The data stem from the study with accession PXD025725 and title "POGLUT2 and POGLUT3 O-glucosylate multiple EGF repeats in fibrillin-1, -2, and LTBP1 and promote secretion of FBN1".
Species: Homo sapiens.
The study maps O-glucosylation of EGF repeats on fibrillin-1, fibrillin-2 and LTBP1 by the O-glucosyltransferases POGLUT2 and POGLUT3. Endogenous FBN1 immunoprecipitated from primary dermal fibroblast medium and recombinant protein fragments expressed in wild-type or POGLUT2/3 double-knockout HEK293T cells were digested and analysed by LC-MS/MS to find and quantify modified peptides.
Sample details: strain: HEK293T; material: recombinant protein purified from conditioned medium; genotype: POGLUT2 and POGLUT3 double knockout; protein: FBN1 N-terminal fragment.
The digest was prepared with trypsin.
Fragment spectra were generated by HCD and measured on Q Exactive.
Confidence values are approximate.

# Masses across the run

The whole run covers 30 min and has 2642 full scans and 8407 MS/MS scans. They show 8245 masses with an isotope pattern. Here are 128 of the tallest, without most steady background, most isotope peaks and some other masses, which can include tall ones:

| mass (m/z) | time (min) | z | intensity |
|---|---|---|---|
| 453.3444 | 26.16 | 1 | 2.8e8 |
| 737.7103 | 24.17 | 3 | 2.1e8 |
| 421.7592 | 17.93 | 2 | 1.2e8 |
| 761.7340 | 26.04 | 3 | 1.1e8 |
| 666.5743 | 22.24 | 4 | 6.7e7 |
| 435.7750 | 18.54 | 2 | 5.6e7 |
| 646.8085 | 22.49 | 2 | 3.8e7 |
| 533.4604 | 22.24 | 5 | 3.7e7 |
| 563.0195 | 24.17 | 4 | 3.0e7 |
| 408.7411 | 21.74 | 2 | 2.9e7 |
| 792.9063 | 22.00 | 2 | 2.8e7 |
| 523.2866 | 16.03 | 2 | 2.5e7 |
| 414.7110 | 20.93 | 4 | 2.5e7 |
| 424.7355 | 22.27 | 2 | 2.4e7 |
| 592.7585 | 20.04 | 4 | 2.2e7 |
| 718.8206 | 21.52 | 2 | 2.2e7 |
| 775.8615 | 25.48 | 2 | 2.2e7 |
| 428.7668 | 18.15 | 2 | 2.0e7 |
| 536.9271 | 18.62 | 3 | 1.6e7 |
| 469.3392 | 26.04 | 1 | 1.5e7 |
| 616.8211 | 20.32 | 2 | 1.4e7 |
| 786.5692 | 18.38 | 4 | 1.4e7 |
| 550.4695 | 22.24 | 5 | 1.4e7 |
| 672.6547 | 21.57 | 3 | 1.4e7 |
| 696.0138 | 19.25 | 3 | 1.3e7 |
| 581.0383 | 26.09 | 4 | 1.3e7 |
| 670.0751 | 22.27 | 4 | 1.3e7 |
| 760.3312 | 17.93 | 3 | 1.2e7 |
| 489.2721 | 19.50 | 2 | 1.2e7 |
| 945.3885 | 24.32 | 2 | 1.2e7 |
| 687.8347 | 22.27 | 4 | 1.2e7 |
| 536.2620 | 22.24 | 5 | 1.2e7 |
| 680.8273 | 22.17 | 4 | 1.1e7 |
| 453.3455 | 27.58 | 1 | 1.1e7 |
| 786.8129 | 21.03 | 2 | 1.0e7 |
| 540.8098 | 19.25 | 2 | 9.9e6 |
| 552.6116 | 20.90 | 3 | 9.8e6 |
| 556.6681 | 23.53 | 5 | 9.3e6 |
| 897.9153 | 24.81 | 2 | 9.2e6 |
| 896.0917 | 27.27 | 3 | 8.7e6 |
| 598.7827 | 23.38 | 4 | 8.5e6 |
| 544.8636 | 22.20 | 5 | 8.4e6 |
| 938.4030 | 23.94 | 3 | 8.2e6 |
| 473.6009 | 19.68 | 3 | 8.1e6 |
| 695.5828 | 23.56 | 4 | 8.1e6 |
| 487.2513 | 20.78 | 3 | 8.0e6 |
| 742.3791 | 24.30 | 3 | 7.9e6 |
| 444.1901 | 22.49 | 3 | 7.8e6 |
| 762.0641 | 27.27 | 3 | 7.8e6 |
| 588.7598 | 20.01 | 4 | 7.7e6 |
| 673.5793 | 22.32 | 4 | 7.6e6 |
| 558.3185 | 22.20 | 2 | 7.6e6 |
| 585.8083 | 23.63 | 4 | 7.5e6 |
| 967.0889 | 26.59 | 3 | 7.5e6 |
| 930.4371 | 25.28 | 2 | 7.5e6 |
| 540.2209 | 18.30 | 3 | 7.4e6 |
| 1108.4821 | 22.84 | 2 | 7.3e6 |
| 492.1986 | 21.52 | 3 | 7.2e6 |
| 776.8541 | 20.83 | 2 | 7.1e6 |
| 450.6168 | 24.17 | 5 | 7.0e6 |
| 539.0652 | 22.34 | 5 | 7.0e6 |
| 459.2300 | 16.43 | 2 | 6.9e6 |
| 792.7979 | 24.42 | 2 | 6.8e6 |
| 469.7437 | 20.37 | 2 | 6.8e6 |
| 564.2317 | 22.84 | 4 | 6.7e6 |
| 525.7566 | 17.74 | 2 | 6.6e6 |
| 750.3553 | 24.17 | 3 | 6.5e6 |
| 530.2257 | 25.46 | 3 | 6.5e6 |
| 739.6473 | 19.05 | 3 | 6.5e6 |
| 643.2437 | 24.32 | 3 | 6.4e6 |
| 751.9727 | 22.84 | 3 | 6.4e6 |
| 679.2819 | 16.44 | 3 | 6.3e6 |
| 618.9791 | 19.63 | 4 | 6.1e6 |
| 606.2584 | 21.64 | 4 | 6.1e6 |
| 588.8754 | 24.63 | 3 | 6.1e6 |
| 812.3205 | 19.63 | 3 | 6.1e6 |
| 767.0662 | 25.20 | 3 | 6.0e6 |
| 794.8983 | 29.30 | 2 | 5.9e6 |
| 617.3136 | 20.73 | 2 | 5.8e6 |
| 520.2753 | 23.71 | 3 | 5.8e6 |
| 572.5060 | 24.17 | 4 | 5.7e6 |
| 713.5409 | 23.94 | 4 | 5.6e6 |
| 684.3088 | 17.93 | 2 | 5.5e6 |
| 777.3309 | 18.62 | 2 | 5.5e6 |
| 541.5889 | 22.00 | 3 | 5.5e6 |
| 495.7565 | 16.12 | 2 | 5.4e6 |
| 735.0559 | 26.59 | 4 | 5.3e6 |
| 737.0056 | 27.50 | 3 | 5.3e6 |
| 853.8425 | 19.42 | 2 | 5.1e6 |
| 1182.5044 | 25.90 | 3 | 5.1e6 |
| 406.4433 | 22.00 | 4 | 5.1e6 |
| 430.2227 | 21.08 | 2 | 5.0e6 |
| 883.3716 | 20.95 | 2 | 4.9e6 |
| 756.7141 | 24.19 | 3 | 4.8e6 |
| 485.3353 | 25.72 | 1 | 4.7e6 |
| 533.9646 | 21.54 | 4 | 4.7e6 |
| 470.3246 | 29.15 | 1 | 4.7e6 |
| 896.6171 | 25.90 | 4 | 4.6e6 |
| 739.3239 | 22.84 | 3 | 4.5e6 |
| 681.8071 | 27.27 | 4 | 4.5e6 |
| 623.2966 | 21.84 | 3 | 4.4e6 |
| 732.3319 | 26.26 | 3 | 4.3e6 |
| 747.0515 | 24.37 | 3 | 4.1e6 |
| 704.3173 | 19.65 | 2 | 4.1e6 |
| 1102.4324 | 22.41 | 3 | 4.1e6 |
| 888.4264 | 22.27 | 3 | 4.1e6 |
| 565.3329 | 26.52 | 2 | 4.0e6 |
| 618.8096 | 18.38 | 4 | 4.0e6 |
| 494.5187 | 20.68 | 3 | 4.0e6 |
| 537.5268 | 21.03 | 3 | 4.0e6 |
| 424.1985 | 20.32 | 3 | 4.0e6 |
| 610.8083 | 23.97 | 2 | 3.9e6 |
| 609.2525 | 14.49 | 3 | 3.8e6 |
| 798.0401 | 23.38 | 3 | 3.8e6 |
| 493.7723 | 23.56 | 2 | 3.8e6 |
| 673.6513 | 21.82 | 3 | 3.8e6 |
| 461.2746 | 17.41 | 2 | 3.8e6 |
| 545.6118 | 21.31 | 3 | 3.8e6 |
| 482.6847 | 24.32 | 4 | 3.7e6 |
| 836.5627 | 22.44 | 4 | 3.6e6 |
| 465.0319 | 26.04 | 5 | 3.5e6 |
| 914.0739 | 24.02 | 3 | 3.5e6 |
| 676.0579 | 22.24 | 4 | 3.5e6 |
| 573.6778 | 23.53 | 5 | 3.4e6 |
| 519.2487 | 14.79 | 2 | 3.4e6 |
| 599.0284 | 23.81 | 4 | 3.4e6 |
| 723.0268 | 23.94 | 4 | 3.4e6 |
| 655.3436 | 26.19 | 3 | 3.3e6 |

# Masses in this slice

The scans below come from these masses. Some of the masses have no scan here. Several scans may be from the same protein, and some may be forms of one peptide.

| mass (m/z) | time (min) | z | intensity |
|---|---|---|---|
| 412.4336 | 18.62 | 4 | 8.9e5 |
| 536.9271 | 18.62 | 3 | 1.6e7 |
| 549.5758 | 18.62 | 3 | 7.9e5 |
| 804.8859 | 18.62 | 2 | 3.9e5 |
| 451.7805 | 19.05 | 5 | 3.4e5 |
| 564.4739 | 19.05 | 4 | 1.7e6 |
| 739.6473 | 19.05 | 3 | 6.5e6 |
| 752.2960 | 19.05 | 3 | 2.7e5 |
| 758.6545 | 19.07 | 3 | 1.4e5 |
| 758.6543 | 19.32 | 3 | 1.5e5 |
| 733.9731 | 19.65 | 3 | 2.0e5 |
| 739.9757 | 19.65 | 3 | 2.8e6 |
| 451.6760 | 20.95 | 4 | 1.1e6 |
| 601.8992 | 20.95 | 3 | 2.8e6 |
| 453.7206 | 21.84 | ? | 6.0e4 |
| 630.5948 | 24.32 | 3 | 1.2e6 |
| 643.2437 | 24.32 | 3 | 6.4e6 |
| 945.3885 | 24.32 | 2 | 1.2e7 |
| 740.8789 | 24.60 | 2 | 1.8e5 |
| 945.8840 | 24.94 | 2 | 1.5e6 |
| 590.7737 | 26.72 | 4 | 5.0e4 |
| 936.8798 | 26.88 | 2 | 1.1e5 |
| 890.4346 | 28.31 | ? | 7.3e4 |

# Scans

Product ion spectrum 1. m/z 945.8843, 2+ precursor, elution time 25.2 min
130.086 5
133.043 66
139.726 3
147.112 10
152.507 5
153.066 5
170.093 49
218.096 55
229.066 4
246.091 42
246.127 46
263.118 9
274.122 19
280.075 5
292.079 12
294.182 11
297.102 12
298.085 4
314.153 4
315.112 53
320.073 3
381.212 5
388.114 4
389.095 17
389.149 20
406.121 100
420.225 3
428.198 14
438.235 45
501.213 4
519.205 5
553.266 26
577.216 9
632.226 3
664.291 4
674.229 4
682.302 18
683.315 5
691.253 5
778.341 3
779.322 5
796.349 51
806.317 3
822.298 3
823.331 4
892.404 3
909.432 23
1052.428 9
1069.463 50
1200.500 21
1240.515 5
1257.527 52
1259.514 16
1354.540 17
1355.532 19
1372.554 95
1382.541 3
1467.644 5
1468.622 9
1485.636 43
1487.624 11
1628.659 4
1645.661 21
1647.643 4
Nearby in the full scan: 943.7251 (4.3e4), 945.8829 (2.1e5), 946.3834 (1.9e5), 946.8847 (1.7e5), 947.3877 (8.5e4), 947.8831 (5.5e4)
Top candidate: NMC(cam)LN(deam)GMC(cam)INEDGSFK (99%)
Source protein: Fibrillin-1 (FBN1, P35555) (or a close relative)
Explained peaks: 130.086 is y1-NH3, 133.043 is imm C(cam), 147.112 is y1, 218.096 is a2, 229.066 is b2-NH3, 246.091 is b2, 246.127 is int. C(cam)L-CO, 274.122 is int. C(cam)L, 292.079 is int. MC(cam), 294.182 is y2, 381.212 is y3, 388.114 is b3-H2O, 389.095 is b3-NH3, 389.149 is int. C(cam)LN(deam), 406.121 is b3, 420.225 is y4-H2O, 438.235 is y4, 519.205 is b4, 553.266 is y5, 664.291 is y6-H2O, 674.229 is b6-NH3, 682.302 is y6, 691.253 is b6, 778.341 is y7-H2O, 779.322 is y7-NH3, 796.349 is y7, 822.298 is b7, 823.331 is y14++, 892.404 is y8-NH3, 909.432 is y8, 1052.428 is y9-NH3, 1069.463 is y9, 1200.500 is y10, 1257.527 is y11, 1354.540 is y12-H2O, 1355.532 is y12-NH3, 1372.554 is y12, 1468.622 is y13-NH3, 1485.636 is y13, 1628.659 is y14-NH3, 1645.661 is y14

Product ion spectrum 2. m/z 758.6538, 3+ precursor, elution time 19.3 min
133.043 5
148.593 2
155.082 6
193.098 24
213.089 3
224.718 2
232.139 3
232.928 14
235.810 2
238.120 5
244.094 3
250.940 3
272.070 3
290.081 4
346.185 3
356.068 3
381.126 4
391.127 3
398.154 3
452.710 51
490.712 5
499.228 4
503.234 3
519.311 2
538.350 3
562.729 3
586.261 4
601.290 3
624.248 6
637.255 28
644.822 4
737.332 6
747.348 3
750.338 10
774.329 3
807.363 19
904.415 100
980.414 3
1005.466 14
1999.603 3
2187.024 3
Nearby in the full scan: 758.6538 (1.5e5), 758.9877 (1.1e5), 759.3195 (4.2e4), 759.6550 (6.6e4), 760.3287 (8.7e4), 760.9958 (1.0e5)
Top candidate: (cam)-YC(cam)KDINEC(cam)ETPGIC(cam)MNGR (85%)
Source protein: Fibrillin-1 (FBN1, P35555)
Explained peaks: 133.043 is imm C(cam), 155.082 is int. PG, 193.098 is a1, 232.139 is y2, 244.094 is int. NE, 272.070 is int. EC(cam)-H2O, 290.081 is int. EC(cam), 346.185 is y3, 381.126 is b2, 391.127 is int. C(cam)ET, 452.710 is y8++, 490.712 is b7++, 503.234 is y9++, 624.248 is b4, 637.255 is y5, 737.332 is b5, 750.338 is y6, 807.363 is y7, 904.415 is y8, 980.414 is b7, 1005.466 is y9

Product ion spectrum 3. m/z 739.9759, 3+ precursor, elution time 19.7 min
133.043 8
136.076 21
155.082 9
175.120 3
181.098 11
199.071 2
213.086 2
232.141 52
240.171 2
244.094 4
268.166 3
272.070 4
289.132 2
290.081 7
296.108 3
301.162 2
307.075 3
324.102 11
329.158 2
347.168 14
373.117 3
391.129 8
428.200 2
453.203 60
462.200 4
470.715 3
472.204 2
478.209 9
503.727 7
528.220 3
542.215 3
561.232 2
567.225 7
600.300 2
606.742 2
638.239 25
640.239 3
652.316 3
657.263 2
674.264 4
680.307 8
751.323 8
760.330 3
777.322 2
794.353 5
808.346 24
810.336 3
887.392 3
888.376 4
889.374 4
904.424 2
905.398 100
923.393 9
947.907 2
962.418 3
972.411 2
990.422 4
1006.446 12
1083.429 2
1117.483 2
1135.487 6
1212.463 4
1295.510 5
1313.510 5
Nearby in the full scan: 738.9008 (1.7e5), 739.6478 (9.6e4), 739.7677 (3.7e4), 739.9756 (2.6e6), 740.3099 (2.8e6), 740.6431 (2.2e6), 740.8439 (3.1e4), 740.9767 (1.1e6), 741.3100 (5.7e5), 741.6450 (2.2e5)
Top candidate: YC(cam)KDINEC(cam)ETPGIC(cam)MN(deam)GR (99%)
Source protein: Fibrillin-1 (FBN1, P35555)
Explained peaks: 133.043 is imm C(cam), 136.076 is imm Y, 155.082 is int. PG, 175.120 is y1, 232.141 is y2, 244.094 is int. NE, 268.166 is int. PGI, 272.070 is int. EC(cam)-H2O, 289.132 is int. C(cam)K, 290.081 is int. EC(cam), 296.108 is a2, 324.102 is b2, 329.158 is y3-H2O, 347.168 is y3, 373.117 is int. C(cam)ET-H2O, 391.129 is int. C(cam)ET, 428.200 is int. PGIC(cam), 453.203 is y8++, 462.200 is b7++, 472.204 is int. DINE, 478.209 is y4, 503.727 is y9++, 542.215 is b8++, 567.225 is b4, 606.742 is b9++, 638.239 is y5, 652.316 is a5, 657.263 is b10++, 674.264 is int. PGIC(cam)MN(deam), 680.307 is b5, 751.323 is y6, 777.322 is b6-NH3, 794.353 is b6, 808.346 is y7, 888.376 is y8-NH3, 889.374 is y8-NH3 isotope, 905.398 is y8, 923.393 is b7, 947.907 is y16++, 1006.446 is y9, 1083.429 is b8, 1117.483 is y10-H2O, 1135.487 is y10, 1212.463 is b9, 1295.510 is y11, 1313.510 is b10

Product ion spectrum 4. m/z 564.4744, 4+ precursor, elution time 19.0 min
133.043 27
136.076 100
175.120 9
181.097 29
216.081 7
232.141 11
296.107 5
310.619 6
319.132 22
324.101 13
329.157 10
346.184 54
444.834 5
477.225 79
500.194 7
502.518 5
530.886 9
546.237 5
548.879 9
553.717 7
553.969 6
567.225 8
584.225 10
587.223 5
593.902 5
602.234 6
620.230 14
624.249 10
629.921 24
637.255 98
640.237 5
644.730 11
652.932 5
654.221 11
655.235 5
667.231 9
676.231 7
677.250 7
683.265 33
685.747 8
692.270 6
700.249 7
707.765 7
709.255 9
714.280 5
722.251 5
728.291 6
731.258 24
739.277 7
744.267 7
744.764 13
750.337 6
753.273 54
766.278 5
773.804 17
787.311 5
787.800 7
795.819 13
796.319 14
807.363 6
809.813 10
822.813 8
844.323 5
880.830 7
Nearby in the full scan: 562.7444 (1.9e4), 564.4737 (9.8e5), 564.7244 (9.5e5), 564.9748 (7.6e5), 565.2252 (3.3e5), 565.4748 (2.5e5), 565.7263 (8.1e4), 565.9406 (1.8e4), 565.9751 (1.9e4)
Compared with scan 2, this peptide measures about 19.07 Da lighter. Recurring here: that scan's y2, y3, y5, y6 and y7.
Top candidate: YC(cam)KDINEC(cam)ETPGIC(cam)MNGR and a calcium ion in place of two protons (+37.947 Da), position not fixed by the fragments (90%)
Source protein: Fibrillin-1 (FBN1, P35555)
Explained peaks: 133.043 is imm C(cam), 136.076 is imm Y, 175.120 is y1, 232.141 is y2, 296.107 is a2, 310.619 is y5-NH3++, 319.132 is y5++, 324.101 is b2, 329.157 is y3-NH3, 346.184 is y3, 477.225 is y4, 567.225 is b4, 620.230 is y5-NH3, 637.255 is y5, 667.231 is b10-H2O++, 676.231 is b10++, 744.267 is b12-H2O++, 744.764 is b12-NH3++, 750.337 is y6, 753.273 is b12++, 807.363 is y7, 809.813 is b13++, 880.830 is b14-H2O++

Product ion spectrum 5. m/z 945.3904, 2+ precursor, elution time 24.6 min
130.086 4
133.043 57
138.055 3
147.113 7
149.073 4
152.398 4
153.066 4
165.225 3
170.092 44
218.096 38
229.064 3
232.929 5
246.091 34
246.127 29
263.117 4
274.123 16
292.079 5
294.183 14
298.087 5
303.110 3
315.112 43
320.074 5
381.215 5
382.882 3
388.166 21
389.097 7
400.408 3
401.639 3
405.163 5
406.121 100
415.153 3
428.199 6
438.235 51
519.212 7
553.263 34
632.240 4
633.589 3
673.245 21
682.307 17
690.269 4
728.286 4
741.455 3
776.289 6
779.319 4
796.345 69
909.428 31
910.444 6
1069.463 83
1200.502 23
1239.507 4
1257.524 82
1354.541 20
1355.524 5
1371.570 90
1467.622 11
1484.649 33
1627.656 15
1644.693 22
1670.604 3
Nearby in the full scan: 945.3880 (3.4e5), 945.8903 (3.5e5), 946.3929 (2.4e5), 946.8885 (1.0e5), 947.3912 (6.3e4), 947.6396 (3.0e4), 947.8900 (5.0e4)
Against scan 1, the neutral mass is about 0.99 Da lighter. The peaks in common include scan 1's y4, y5, y6, y7, y8, y9, y10 and y11. Shifted by that mass: that scan's b6 to 690.269, y12 to 1371.570, y13 to 1484.649, y14 to 1644.693.
Top candidate: NMC(cam)LNGMC(cam)INEDGSFK (99%)
Source protein: Fibrillin-1 (FBN1, P35555) (or a close relative)
Explained peaks: 130.086 is y1-NH3, 133.043 is imm C(cam), 147.113 is y1, 218.096 is a2, 229.064 is b2-NH3, 246.091 is b2, 246.127 is int. C(cam)L-CO, 274.123 is int. C(cam)L, 292.079 is int. MC(cam), 294.183 is y2, 303.110 is int. NGM, 381.215 is y3, 388.166 is int. C(cam)LN, 389.097 is b3-NH3, 405.163 is int. MC(cam)L, 406.121 is b3, 438.235 is y4, 519.212 is b4, 553.263 is y5, 673.245 is b6-NH3, 682.307 is y6, 690.269 is b6, 779.319 is y7-NH3, 796.345 is y7, 909.428 is y8, 1069.463 is y9, 1200.502 is y10, 1239.507 is y11-H2O, 1257.524 is y11, 1354.541 is y12-NH3, 1371.570 is y12, 1467.622 is y13-NH3, 1484.649 is y13, 1627.656 is y14-NH3, 1644.693 is y14

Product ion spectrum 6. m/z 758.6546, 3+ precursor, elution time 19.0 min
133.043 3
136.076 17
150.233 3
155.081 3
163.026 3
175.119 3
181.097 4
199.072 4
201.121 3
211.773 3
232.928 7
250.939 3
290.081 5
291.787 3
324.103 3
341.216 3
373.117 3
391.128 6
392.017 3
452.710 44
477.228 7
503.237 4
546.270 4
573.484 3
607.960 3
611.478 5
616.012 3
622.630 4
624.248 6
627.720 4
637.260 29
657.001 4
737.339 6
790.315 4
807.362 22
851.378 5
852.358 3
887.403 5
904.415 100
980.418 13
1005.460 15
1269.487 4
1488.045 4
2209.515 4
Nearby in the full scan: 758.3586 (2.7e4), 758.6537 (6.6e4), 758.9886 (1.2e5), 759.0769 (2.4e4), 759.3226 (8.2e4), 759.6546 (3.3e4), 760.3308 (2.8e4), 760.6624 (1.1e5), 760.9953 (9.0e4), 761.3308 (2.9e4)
Same precursor as scan 2 and at about the same time. A modification may sit on another residue here, which would move the fragments between the two sites. Recurring here: scan 2's b5, b7, y5, y7, y8, y8++, y9 and y9++.
Top candidate: YC(cam)K(cam)DINEC(cam)ETPGIC(cam)MNGR (50%); alternatively YC(cam)KD(cam)INEC(cam)ETPGIC(cam)MNGR (10%); alternatively (cam)-YC(cam)KDINEC(cam)ETPGIC(cam)MNGR (10%)
Source protein: Fibrillin-1 (FBN1, P35555), if the peptide is right
Explained peaks, assuming the first: 133.043 is imm C(cam), 136.076 is imm Y, 155.081 is int. PG, 175.119 is y1, 290.081 is int. EC(cam), 324.103 is b2, 373.117 is int. C(cam)ET-H2O, 391.128 is int. C(cam)ET, 452.710 is y8++, 477.228 is y4, 503.237 is y9++, 624.248 is b4, 637.260 is y5, 737.339 is b5, 807.362 is y7, 851.378 is b6, 887.403 is y8-NH3, 904.415 is y8, 980.418 is b7, 1005.460 is y9, 1269.487 is b9

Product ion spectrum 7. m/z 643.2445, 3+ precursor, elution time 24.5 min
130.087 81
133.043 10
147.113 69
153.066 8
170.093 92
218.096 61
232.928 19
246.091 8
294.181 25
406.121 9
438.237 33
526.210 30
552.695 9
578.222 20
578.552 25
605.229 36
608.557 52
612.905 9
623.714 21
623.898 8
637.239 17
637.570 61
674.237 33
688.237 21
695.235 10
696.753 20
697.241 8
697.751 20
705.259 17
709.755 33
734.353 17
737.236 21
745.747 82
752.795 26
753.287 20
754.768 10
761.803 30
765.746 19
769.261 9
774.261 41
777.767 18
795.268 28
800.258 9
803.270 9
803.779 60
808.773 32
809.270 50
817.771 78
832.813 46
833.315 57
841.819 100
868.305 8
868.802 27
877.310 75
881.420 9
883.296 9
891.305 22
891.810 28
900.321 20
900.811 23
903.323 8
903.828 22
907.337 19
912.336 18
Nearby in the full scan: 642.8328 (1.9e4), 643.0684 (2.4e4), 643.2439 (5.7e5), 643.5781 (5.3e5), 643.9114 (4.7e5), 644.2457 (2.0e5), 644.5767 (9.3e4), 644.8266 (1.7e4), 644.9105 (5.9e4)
Top candidate: NMC(cam)LNGMC(cam)INEDGSFK + a calcium ion in place of two protons (+37.947 Da) (site open) (40%)
Source protein: Fibrillin-1 (FBN1, P35555) (or a close relative), if the peptide is right
Explained peaks: 130.087 is y1-NH3, 133.043 is imm C(cam), 147.113 is y1, 218.096 is a2, 246.091 is b2, 294.181 is y2, 406.121 is b3, 438.237 is y4, 605.229 is y15+++, 637.239 is p-H2O+++, 637.570 is p-NH3+++, 696.753 is y12-NH3++, 705.259 is y12++, 752.795 is y13-H2O++, 753.287 is y13-NH3++, 761.803 is y13++, 832.813 is y14-H2O++, 833.315 is y14-NH3++, 841.819 is y14++, 907.337 is y15++

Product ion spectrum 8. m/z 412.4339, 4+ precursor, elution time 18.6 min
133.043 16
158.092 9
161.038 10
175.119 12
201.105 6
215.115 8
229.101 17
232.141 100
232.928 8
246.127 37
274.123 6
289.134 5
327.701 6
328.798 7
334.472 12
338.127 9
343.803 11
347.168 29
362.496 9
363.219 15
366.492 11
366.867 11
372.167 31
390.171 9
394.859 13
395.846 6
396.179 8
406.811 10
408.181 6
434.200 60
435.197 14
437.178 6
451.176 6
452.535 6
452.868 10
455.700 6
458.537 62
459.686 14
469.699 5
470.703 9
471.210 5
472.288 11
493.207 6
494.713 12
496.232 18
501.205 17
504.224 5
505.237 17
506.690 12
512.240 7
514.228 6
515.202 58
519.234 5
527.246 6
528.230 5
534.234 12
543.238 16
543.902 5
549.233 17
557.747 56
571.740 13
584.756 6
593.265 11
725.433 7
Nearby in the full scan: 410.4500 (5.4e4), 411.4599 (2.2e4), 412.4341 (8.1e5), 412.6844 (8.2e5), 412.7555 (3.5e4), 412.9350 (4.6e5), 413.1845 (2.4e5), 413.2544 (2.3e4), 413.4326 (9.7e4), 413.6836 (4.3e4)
Top candidate: not identified

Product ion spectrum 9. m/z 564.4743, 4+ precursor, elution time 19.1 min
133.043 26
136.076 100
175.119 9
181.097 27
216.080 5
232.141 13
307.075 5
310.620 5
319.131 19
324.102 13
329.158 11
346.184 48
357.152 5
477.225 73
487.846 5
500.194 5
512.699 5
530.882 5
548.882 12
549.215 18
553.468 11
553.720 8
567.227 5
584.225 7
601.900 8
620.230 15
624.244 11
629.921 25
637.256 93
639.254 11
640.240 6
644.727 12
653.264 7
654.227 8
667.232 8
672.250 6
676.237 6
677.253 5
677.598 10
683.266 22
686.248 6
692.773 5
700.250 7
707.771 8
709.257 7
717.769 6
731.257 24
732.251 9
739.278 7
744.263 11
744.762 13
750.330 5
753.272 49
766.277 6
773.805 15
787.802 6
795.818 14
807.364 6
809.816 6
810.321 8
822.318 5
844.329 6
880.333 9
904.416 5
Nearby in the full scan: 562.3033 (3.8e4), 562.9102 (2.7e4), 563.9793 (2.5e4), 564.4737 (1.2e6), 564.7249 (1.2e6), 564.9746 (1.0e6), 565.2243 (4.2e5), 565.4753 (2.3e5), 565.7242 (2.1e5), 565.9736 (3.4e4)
Same precursor as scan 4 and at about the same time. A modification may sit on another residue here, which would move the fragments between the two sites. Recurring here: scan 4's b13++, y1, y2, y3, y4, y5, y5++ and y7.
Top candidate: YC(cam)KDINEC(cam)ETPGIC(cam)MNGR + a calcium ion in place of two protons (+37.947 Da) (site open) (90%)
Source protein: Fibrillin-1 (FBN1, P35555)
Explained peaks: 133.043 is imm C(cam), 136.076 is imm Y, 175.119 is y1, 232.141 is y2, 310.620 is y5-NH3++, 319.131 is y5++, 324.102 is b2, 329.158 is y3-NH3, 346.184 is y3, 477.225 is y4, 549.215 is b4-H2O, 567.227 is b4, 620.230 is y5-NH3, 637.256 is y5, 639.254 is y11-NH3++, 667.232 is b10-H2O++, 676.237 is b10++, 744.263 is b12-H2O++, 744.762 is b12-NH3++, 753.272 is b12++, 807.364 is y7, 809.816 is b13++, 810.321 is b13++ isotope, 904.416 is y8

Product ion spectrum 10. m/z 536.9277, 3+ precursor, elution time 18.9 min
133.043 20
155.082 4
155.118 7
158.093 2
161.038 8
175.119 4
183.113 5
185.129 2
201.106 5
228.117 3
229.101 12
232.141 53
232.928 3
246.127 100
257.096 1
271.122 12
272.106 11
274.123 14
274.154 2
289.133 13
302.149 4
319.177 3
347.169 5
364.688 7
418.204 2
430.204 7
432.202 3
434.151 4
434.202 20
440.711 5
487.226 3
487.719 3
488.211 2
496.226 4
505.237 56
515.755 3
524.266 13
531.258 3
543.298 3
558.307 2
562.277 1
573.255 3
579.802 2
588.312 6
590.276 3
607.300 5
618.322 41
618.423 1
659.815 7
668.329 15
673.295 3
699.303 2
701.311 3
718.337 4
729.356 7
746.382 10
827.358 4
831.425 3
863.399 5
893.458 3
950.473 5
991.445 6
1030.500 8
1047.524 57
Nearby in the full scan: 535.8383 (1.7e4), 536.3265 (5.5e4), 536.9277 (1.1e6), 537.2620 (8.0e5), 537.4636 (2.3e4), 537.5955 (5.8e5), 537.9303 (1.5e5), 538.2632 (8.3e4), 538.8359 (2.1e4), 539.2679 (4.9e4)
Top candidate: C(cam)IC(cam)KPGFQLASDGR (99%)
Source protein: Fibrillin-1 (FBN1, P35555)
Explained peaks: 133.043 is a1, 155.082 is int. PG, 158.093 is y1-NH3, 175.119 is y1, 185.129 is int. LA, 232.141 is y2, 246.127 is a2, 274.123 is b2, 289.133 is int. C(cam)K, 302.149 is int. PGF, 347.169 is y3, 364.688 is y7-H2O++, 432.202 is b7++, 434.151 is b3, 434.202 is y4, 487.226 is y5-H2O, 487.719 is b8-NH3++, 488.211 is y5-NH3, 496.226 is b8++, 505.237 is y5, 515.755 is y10-NH3++, 524.266 is y10++, 531.258 is p-NH3+++, 579.802 is y11-NH3++, 588.312 is y11++, 618.322 is y6, 659.815 is y12-NH3++, 668.329 is y12++, 699.303 is b6-NH3, 729.356 is y7-NH3, 746.382 is y7, 863.399 is b7, 893.458 is y8, 950.473 is y9, 991.445 is b8, 1030.500 is y10-NH3, 1047.524 is y10

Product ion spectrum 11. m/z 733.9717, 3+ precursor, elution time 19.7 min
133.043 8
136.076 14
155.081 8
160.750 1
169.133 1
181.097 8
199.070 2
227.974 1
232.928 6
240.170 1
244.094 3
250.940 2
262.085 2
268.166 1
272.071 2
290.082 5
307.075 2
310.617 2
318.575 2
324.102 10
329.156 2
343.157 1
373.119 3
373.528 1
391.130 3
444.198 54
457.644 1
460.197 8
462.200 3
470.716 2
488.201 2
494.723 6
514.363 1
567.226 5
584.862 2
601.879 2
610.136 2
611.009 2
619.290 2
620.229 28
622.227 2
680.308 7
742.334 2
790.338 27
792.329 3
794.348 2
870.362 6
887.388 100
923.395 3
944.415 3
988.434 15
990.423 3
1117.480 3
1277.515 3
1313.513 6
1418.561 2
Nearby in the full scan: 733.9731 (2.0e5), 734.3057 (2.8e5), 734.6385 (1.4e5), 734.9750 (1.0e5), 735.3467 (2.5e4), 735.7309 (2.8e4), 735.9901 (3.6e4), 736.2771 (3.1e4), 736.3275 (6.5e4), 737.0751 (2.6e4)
Compared with scan 3, this peptide measures about 18.01 Da lighter. Shared peaks include scan 3's b2, b4, b5, b6, b7, b7++ and b10. Moved by the same mass: that scan's y3 to 329.156, y4 to 460.197, y5 to 620.229, y7 to 790.338, y8 to 887.388.
Top candidate: YC(cam)KDINEC(cam)ETPGIC(cam)MN(-nh3)GR (70%)
Source protein: Fibrillin-1 (FBN1, P35555), if the peptide is right
Explained peaks: 133.043 is imm C(cam), 136.076 is imm Y, 155.081 is int. PG, 244.094 is int. NE, 262.085 is int. EC(cam)-CO, 268.166 is int. PGI, 272.071 is int. EC(cam)-H2O, 290.082 is int. EC(cam), 310.617 is y5++, 324.102 is b2, 329.156 is y3, 373.119 is int. C(cam)ET-H2O, 391.130 is int. C(cam)ET, 444.198 is y8++, 460.197 is y4, 462.200 is b7++, 494.723 is y9++, 567.226 is b4, 620.229 is y5, 680.308 is b5, 790.338 is y7, 794.348 is b6, 870.362 is y8-NH3, 887.388 is y8, 923.395 is b7, 988.434 is y9, 1117.480 is y10, 1277.515 is y11, 1313.513 is b10

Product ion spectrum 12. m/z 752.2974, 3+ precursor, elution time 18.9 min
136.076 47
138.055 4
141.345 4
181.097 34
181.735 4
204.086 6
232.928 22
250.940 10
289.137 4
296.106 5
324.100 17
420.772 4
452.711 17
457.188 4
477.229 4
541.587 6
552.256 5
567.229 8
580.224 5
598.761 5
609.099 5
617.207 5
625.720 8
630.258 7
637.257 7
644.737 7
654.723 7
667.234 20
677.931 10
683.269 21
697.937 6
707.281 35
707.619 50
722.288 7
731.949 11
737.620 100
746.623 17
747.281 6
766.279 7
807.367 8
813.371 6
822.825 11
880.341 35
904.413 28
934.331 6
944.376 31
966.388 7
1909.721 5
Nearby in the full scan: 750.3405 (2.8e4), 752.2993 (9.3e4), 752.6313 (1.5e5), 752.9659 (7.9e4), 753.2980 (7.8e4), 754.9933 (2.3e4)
Top candidate: YC(cam)KDINEC(cam)ETPGIC(cam)MNGR, carrying a calcium ion in place of two protons (+37.947 Da) at an undetermined site (40%)
Source protein: Fibrillin-1 (FBN1, P35555), if the peptide is right
Explained peaks: 136.076 is imm Y, 296.106 is a2, 324.100 is b2, 452.711 is y8++, 477.229 is y4, 567.229 is b4, 617.207 is b9-NH3++, 625.720 is b9++, 637.257 is y5, 667.234 is b10-H2O++, 746.623 is p-NH3+++, 807.367 is y7, 904.413 is y8, 966.388 is y16++, 1909.721 is b15

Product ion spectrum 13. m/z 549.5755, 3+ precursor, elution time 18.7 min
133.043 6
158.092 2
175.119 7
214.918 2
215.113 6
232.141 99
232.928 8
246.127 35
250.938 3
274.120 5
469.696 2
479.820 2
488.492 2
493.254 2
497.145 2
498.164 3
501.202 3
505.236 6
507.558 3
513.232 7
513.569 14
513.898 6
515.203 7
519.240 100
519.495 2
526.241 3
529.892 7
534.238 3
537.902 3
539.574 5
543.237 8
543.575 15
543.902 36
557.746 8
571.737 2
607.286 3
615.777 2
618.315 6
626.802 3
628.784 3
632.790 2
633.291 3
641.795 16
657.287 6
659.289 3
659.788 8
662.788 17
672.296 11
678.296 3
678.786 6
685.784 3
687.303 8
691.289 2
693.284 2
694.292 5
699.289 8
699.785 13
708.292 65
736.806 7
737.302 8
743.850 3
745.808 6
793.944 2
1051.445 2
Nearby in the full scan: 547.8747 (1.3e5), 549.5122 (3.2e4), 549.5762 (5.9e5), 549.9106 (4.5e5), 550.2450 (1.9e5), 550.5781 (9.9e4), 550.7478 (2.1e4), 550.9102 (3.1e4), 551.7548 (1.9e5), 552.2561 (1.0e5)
Top candidate: unassigned

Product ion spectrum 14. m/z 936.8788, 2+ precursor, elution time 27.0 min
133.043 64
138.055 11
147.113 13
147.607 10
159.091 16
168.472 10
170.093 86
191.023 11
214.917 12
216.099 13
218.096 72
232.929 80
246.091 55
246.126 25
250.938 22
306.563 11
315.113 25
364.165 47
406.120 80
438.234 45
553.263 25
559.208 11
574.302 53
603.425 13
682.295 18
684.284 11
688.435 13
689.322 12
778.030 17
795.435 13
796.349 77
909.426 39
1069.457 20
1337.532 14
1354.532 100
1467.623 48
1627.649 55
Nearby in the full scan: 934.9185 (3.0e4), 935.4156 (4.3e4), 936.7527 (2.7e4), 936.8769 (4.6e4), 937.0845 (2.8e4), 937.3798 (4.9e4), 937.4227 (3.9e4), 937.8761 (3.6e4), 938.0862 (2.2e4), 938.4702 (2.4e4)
Against scan 5, the neutral mass is about 17.02 Da lighter. Shared peaks include scan 5's b3, y1, y4, y5, y6, y7, y8 and y9. Shifted by that mass: that scan's y12 to 1354.532, y13 to 1467.623, y14 to 1627.649.
Top candidate: NMC(cam)LN(-nh3)GMC(cam)INEDGSFK (70%)
Source protein: Fibrillin-1 (FBN1, P35555) (or a close relative), if the peptide is right
Explained peaks: 133.043 is imm C(cam), 147.113 is y1, 218.096 is a2, 246.091 is b2, 406.120 is b3, 438.234 is y4, 553.263 is y5, 682.295 is y6, 796.349 is y7, 909.426 is y8, 1069.457 is y9, 1337.532 is y12-NH3, 1354.532 is y12, 1467.623 is y13, 1627.649 is y14

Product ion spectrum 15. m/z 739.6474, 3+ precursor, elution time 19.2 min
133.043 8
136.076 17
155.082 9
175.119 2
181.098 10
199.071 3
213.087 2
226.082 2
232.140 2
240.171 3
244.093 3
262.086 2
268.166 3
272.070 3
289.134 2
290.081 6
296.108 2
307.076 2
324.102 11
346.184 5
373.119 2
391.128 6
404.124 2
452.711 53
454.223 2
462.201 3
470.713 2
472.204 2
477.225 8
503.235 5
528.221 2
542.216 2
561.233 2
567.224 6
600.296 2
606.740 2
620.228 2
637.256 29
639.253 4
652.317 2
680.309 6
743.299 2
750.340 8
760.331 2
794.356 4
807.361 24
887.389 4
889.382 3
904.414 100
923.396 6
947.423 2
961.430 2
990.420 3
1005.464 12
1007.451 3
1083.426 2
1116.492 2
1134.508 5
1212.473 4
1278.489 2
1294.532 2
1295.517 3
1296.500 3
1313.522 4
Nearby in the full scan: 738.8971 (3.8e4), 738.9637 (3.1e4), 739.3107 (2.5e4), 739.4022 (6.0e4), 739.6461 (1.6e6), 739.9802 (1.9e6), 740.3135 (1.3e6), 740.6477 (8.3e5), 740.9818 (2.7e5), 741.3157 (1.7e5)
Compared with scan 2, the neutral mass is about 57.02 Da lighter. Recurring here: scan 2's y3, y5, y6, y7, y8, y8++, y9 and y9++. Shifted by that mass, divided by the ion's charge: that scan's b2 to 324.102, b4 to 567.224, b5 to 680.309, b7 to 923.396, b7++ to 462.201.
Top candidate: YC(cam)KDINEC(cam)ETPGIC(cam)MNGR (99%)
Source protein: Fibrillin-1 (FBN1, P35555)
Explained peaks: 133.043 is imm C(cam), 136.076 is imm Y, 155.082 is int. PG, 175.119 is y1, 226.082 is int. NE-H2O, 232.140 is y2, 244.093 is int. NE, 262.086 is int. EC(cam)-CO, 268.166 is int. PGI, 272.070 is int. EC(cam)-H2O, 289.134 is int. C(cam)K, 290.081 is int. EC(cam), 296.108 is a2, 324.102 is b2, 346.184 is y3, 373.119 is int. C(cam)ET-H2O, 391.128 is int. C(cam)ET, 404.124 is int. NEC(cam), 452.711 is y8++, 462.201 is b7++, 472.204 is int. DINE, 477.225 is y4, 503.235 is y9++, 542.216 is b8++, 567.224 is b4, 606.740 is b9++, 620.228 is y5-NH3, 637.256 is y5, 639.253 is y11-NH3++, 652.317 is a5, 680.309 is b5, 750.340 is y6, 794.356 is b6, 807.361 is y7, 887.389 is y8-NH3, 904.414 is y8, 923.396 is b7, 947.423 is y16++, 1005.464 is y9, 1083.426 is b8, 1116.492 is y10-H2O, 1134.508 is y10, 1212.473 is b9, 1294.532 is y11, 1295.517 is b10-H2O, 1296.500 is b10-NH3, 1313.522 is b10

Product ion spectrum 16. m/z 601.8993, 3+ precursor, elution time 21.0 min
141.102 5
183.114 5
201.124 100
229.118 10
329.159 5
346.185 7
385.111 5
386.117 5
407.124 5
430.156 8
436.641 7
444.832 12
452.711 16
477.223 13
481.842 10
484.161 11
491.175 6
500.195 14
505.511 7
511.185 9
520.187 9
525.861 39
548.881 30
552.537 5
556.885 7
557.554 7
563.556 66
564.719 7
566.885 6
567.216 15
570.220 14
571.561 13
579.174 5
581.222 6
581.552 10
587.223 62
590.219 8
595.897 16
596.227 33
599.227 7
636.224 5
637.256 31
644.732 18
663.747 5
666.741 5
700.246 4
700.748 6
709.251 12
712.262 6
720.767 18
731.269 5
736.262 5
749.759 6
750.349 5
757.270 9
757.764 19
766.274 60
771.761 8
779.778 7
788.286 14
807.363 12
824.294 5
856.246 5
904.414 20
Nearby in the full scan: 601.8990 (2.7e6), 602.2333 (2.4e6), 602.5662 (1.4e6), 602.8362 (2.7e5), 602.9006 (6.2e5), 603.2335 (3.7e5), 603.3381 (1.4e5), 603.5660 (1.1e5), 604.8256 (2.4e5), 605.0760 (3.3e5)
Relative to scan 9, this peptide measures about 451.19 Da lighter. Shared peaks include that scan's y3, y4, y5, y7 and y8.
Top candidate: DINEC(cam)ETPGIC(cam)MNGR + a calcium ion in place of two protons (+37.947 Da) (site open) (90%)
Source protein: Fibrillin-1 (FBN1, P35555)
Explained peaks: 201.124 is a2, 229.118 is b2, 329.159 is y3-NH3, 346.185 is y3, 452.711 is y8++, 477.223 is y4, 525.861 is y13+++, 563.556 is y14+++, 595.897 is p-H2O+++, 596.227 is p-NH3+++, 637.256 is y5, 666.741 is y11++, 731.269 is y12++, 750.349 is y6, 779.778 is y13-NH3++, 788.286 is y13++, 807.363 is y7, 904.414 is y8

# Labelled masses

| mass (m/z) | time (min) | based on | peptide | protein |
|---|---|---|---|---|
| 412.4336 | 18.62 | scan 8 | no label | - |
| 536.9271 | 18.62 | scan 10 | C(cam)IC(cam)KPGFQLASDGR | FBN1 |
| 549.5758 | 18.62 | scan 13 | no label | - |
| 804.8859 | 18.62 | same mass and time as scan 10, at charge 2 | C(cam)IC(cam)KPGFQLASDGR | FBN1 |
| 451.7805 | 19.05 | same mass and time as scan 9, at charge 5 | YC(cam)KDINEC(cam)ETPGIC(cam)MNGR and a calcium ion in place of two protons (+37.947 Da), position not fixed by the fragments | FBN1 |
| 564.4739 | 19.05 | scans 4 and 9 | YC(cam)KDINEC(cam)ETPGIC(cam)MNGR with a calcium ion in place of two protons (+37.947 Da); the site is not settled | FBN1 |
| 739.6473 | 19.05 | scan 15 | YC(cam)KDINEC(cam)ETPGIC(cam)MNGR | FBN1 |
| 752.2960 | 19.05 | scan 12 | YC(cam)KDINEC(cam)ETPGIC(cam)MNGR, carrying a calcium ion in place of two protons (+37.947 Da) at an undetermined site (only a guess) | FBN1, if the peptide is right |
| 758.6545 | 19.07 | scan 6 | YC(cam)K(cam)DINEC(cam)ETPGIC(cam)MNGR (uncertain) | FBN1, if the peptide is right |
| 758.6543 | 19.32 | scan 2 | (cam)-YC(cam)KDINEC(cam)ETPGIC(cam)MNGR | FBN1 |
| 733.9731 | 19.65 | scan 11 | YC(cam)KDINEC(cam)ETPGIC(cam)MN(-nh3)GR (uncertain) | FBN1, if the peptide is right |
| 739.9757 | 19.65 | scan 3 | YC(cam)KDINEC(cam)ETPGIC(cam)MN(deam)GR | FBN1 |
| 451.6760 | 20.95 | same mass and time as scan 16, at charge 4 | DINEC(cam)ETPGIC(cam)MNGR + a calcium ion in place of two protons (+37.947 Da) (site open) | FBN1 |
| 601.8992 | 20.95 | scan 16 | DINEC(cam)ETPGIC(cam)MNGR plus a calcium ion in place of two protons (+37.947 Da), site not determined | FBN1 |
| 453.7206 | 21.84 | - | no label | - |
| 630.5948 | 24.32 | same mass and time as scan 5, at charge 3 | NMC(cam)LNGMC(cam)INEDGSFK | FBN1 (or a close relative) |
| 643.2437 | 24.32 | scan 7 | NMC(cam)LNGMC(cam)INEDGSFK with a calcium ion in place of two protons (+37.947 Da); the site is not settled (only a guess) | FBN1 (or a close relative), if the peptide is right |
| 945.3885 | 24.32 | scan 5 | NMC(cam)LNGMC(cam)INEDGSFK | FBN1 (or a close relative) |
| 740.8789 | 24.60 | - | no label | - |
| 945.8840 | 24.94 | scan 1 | NMC(cam)LN(deam)GMC(cam)INEDGSFK | FBN1 (or a close relative) |
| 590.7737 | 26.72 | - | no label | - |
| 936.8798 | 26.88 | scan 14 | NMC(cam)LN(-nh3)GMC(cam)INEDGSFK (uncertain) | FBN1 (or a close relative), if the peptide is right |
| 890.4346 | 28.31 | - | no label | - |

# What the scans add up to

- Scans 1, 2, 3, 4, 5, 9, 10, 15 and 16: 4 peptides of Fibrillin-1 (FBN1, P35555). These scans cover residues 580-627 of its 2871 residues. 1 of the peptides could also come from a close relative. Scans 6, 7, 11, 12 and 14 may belong here too.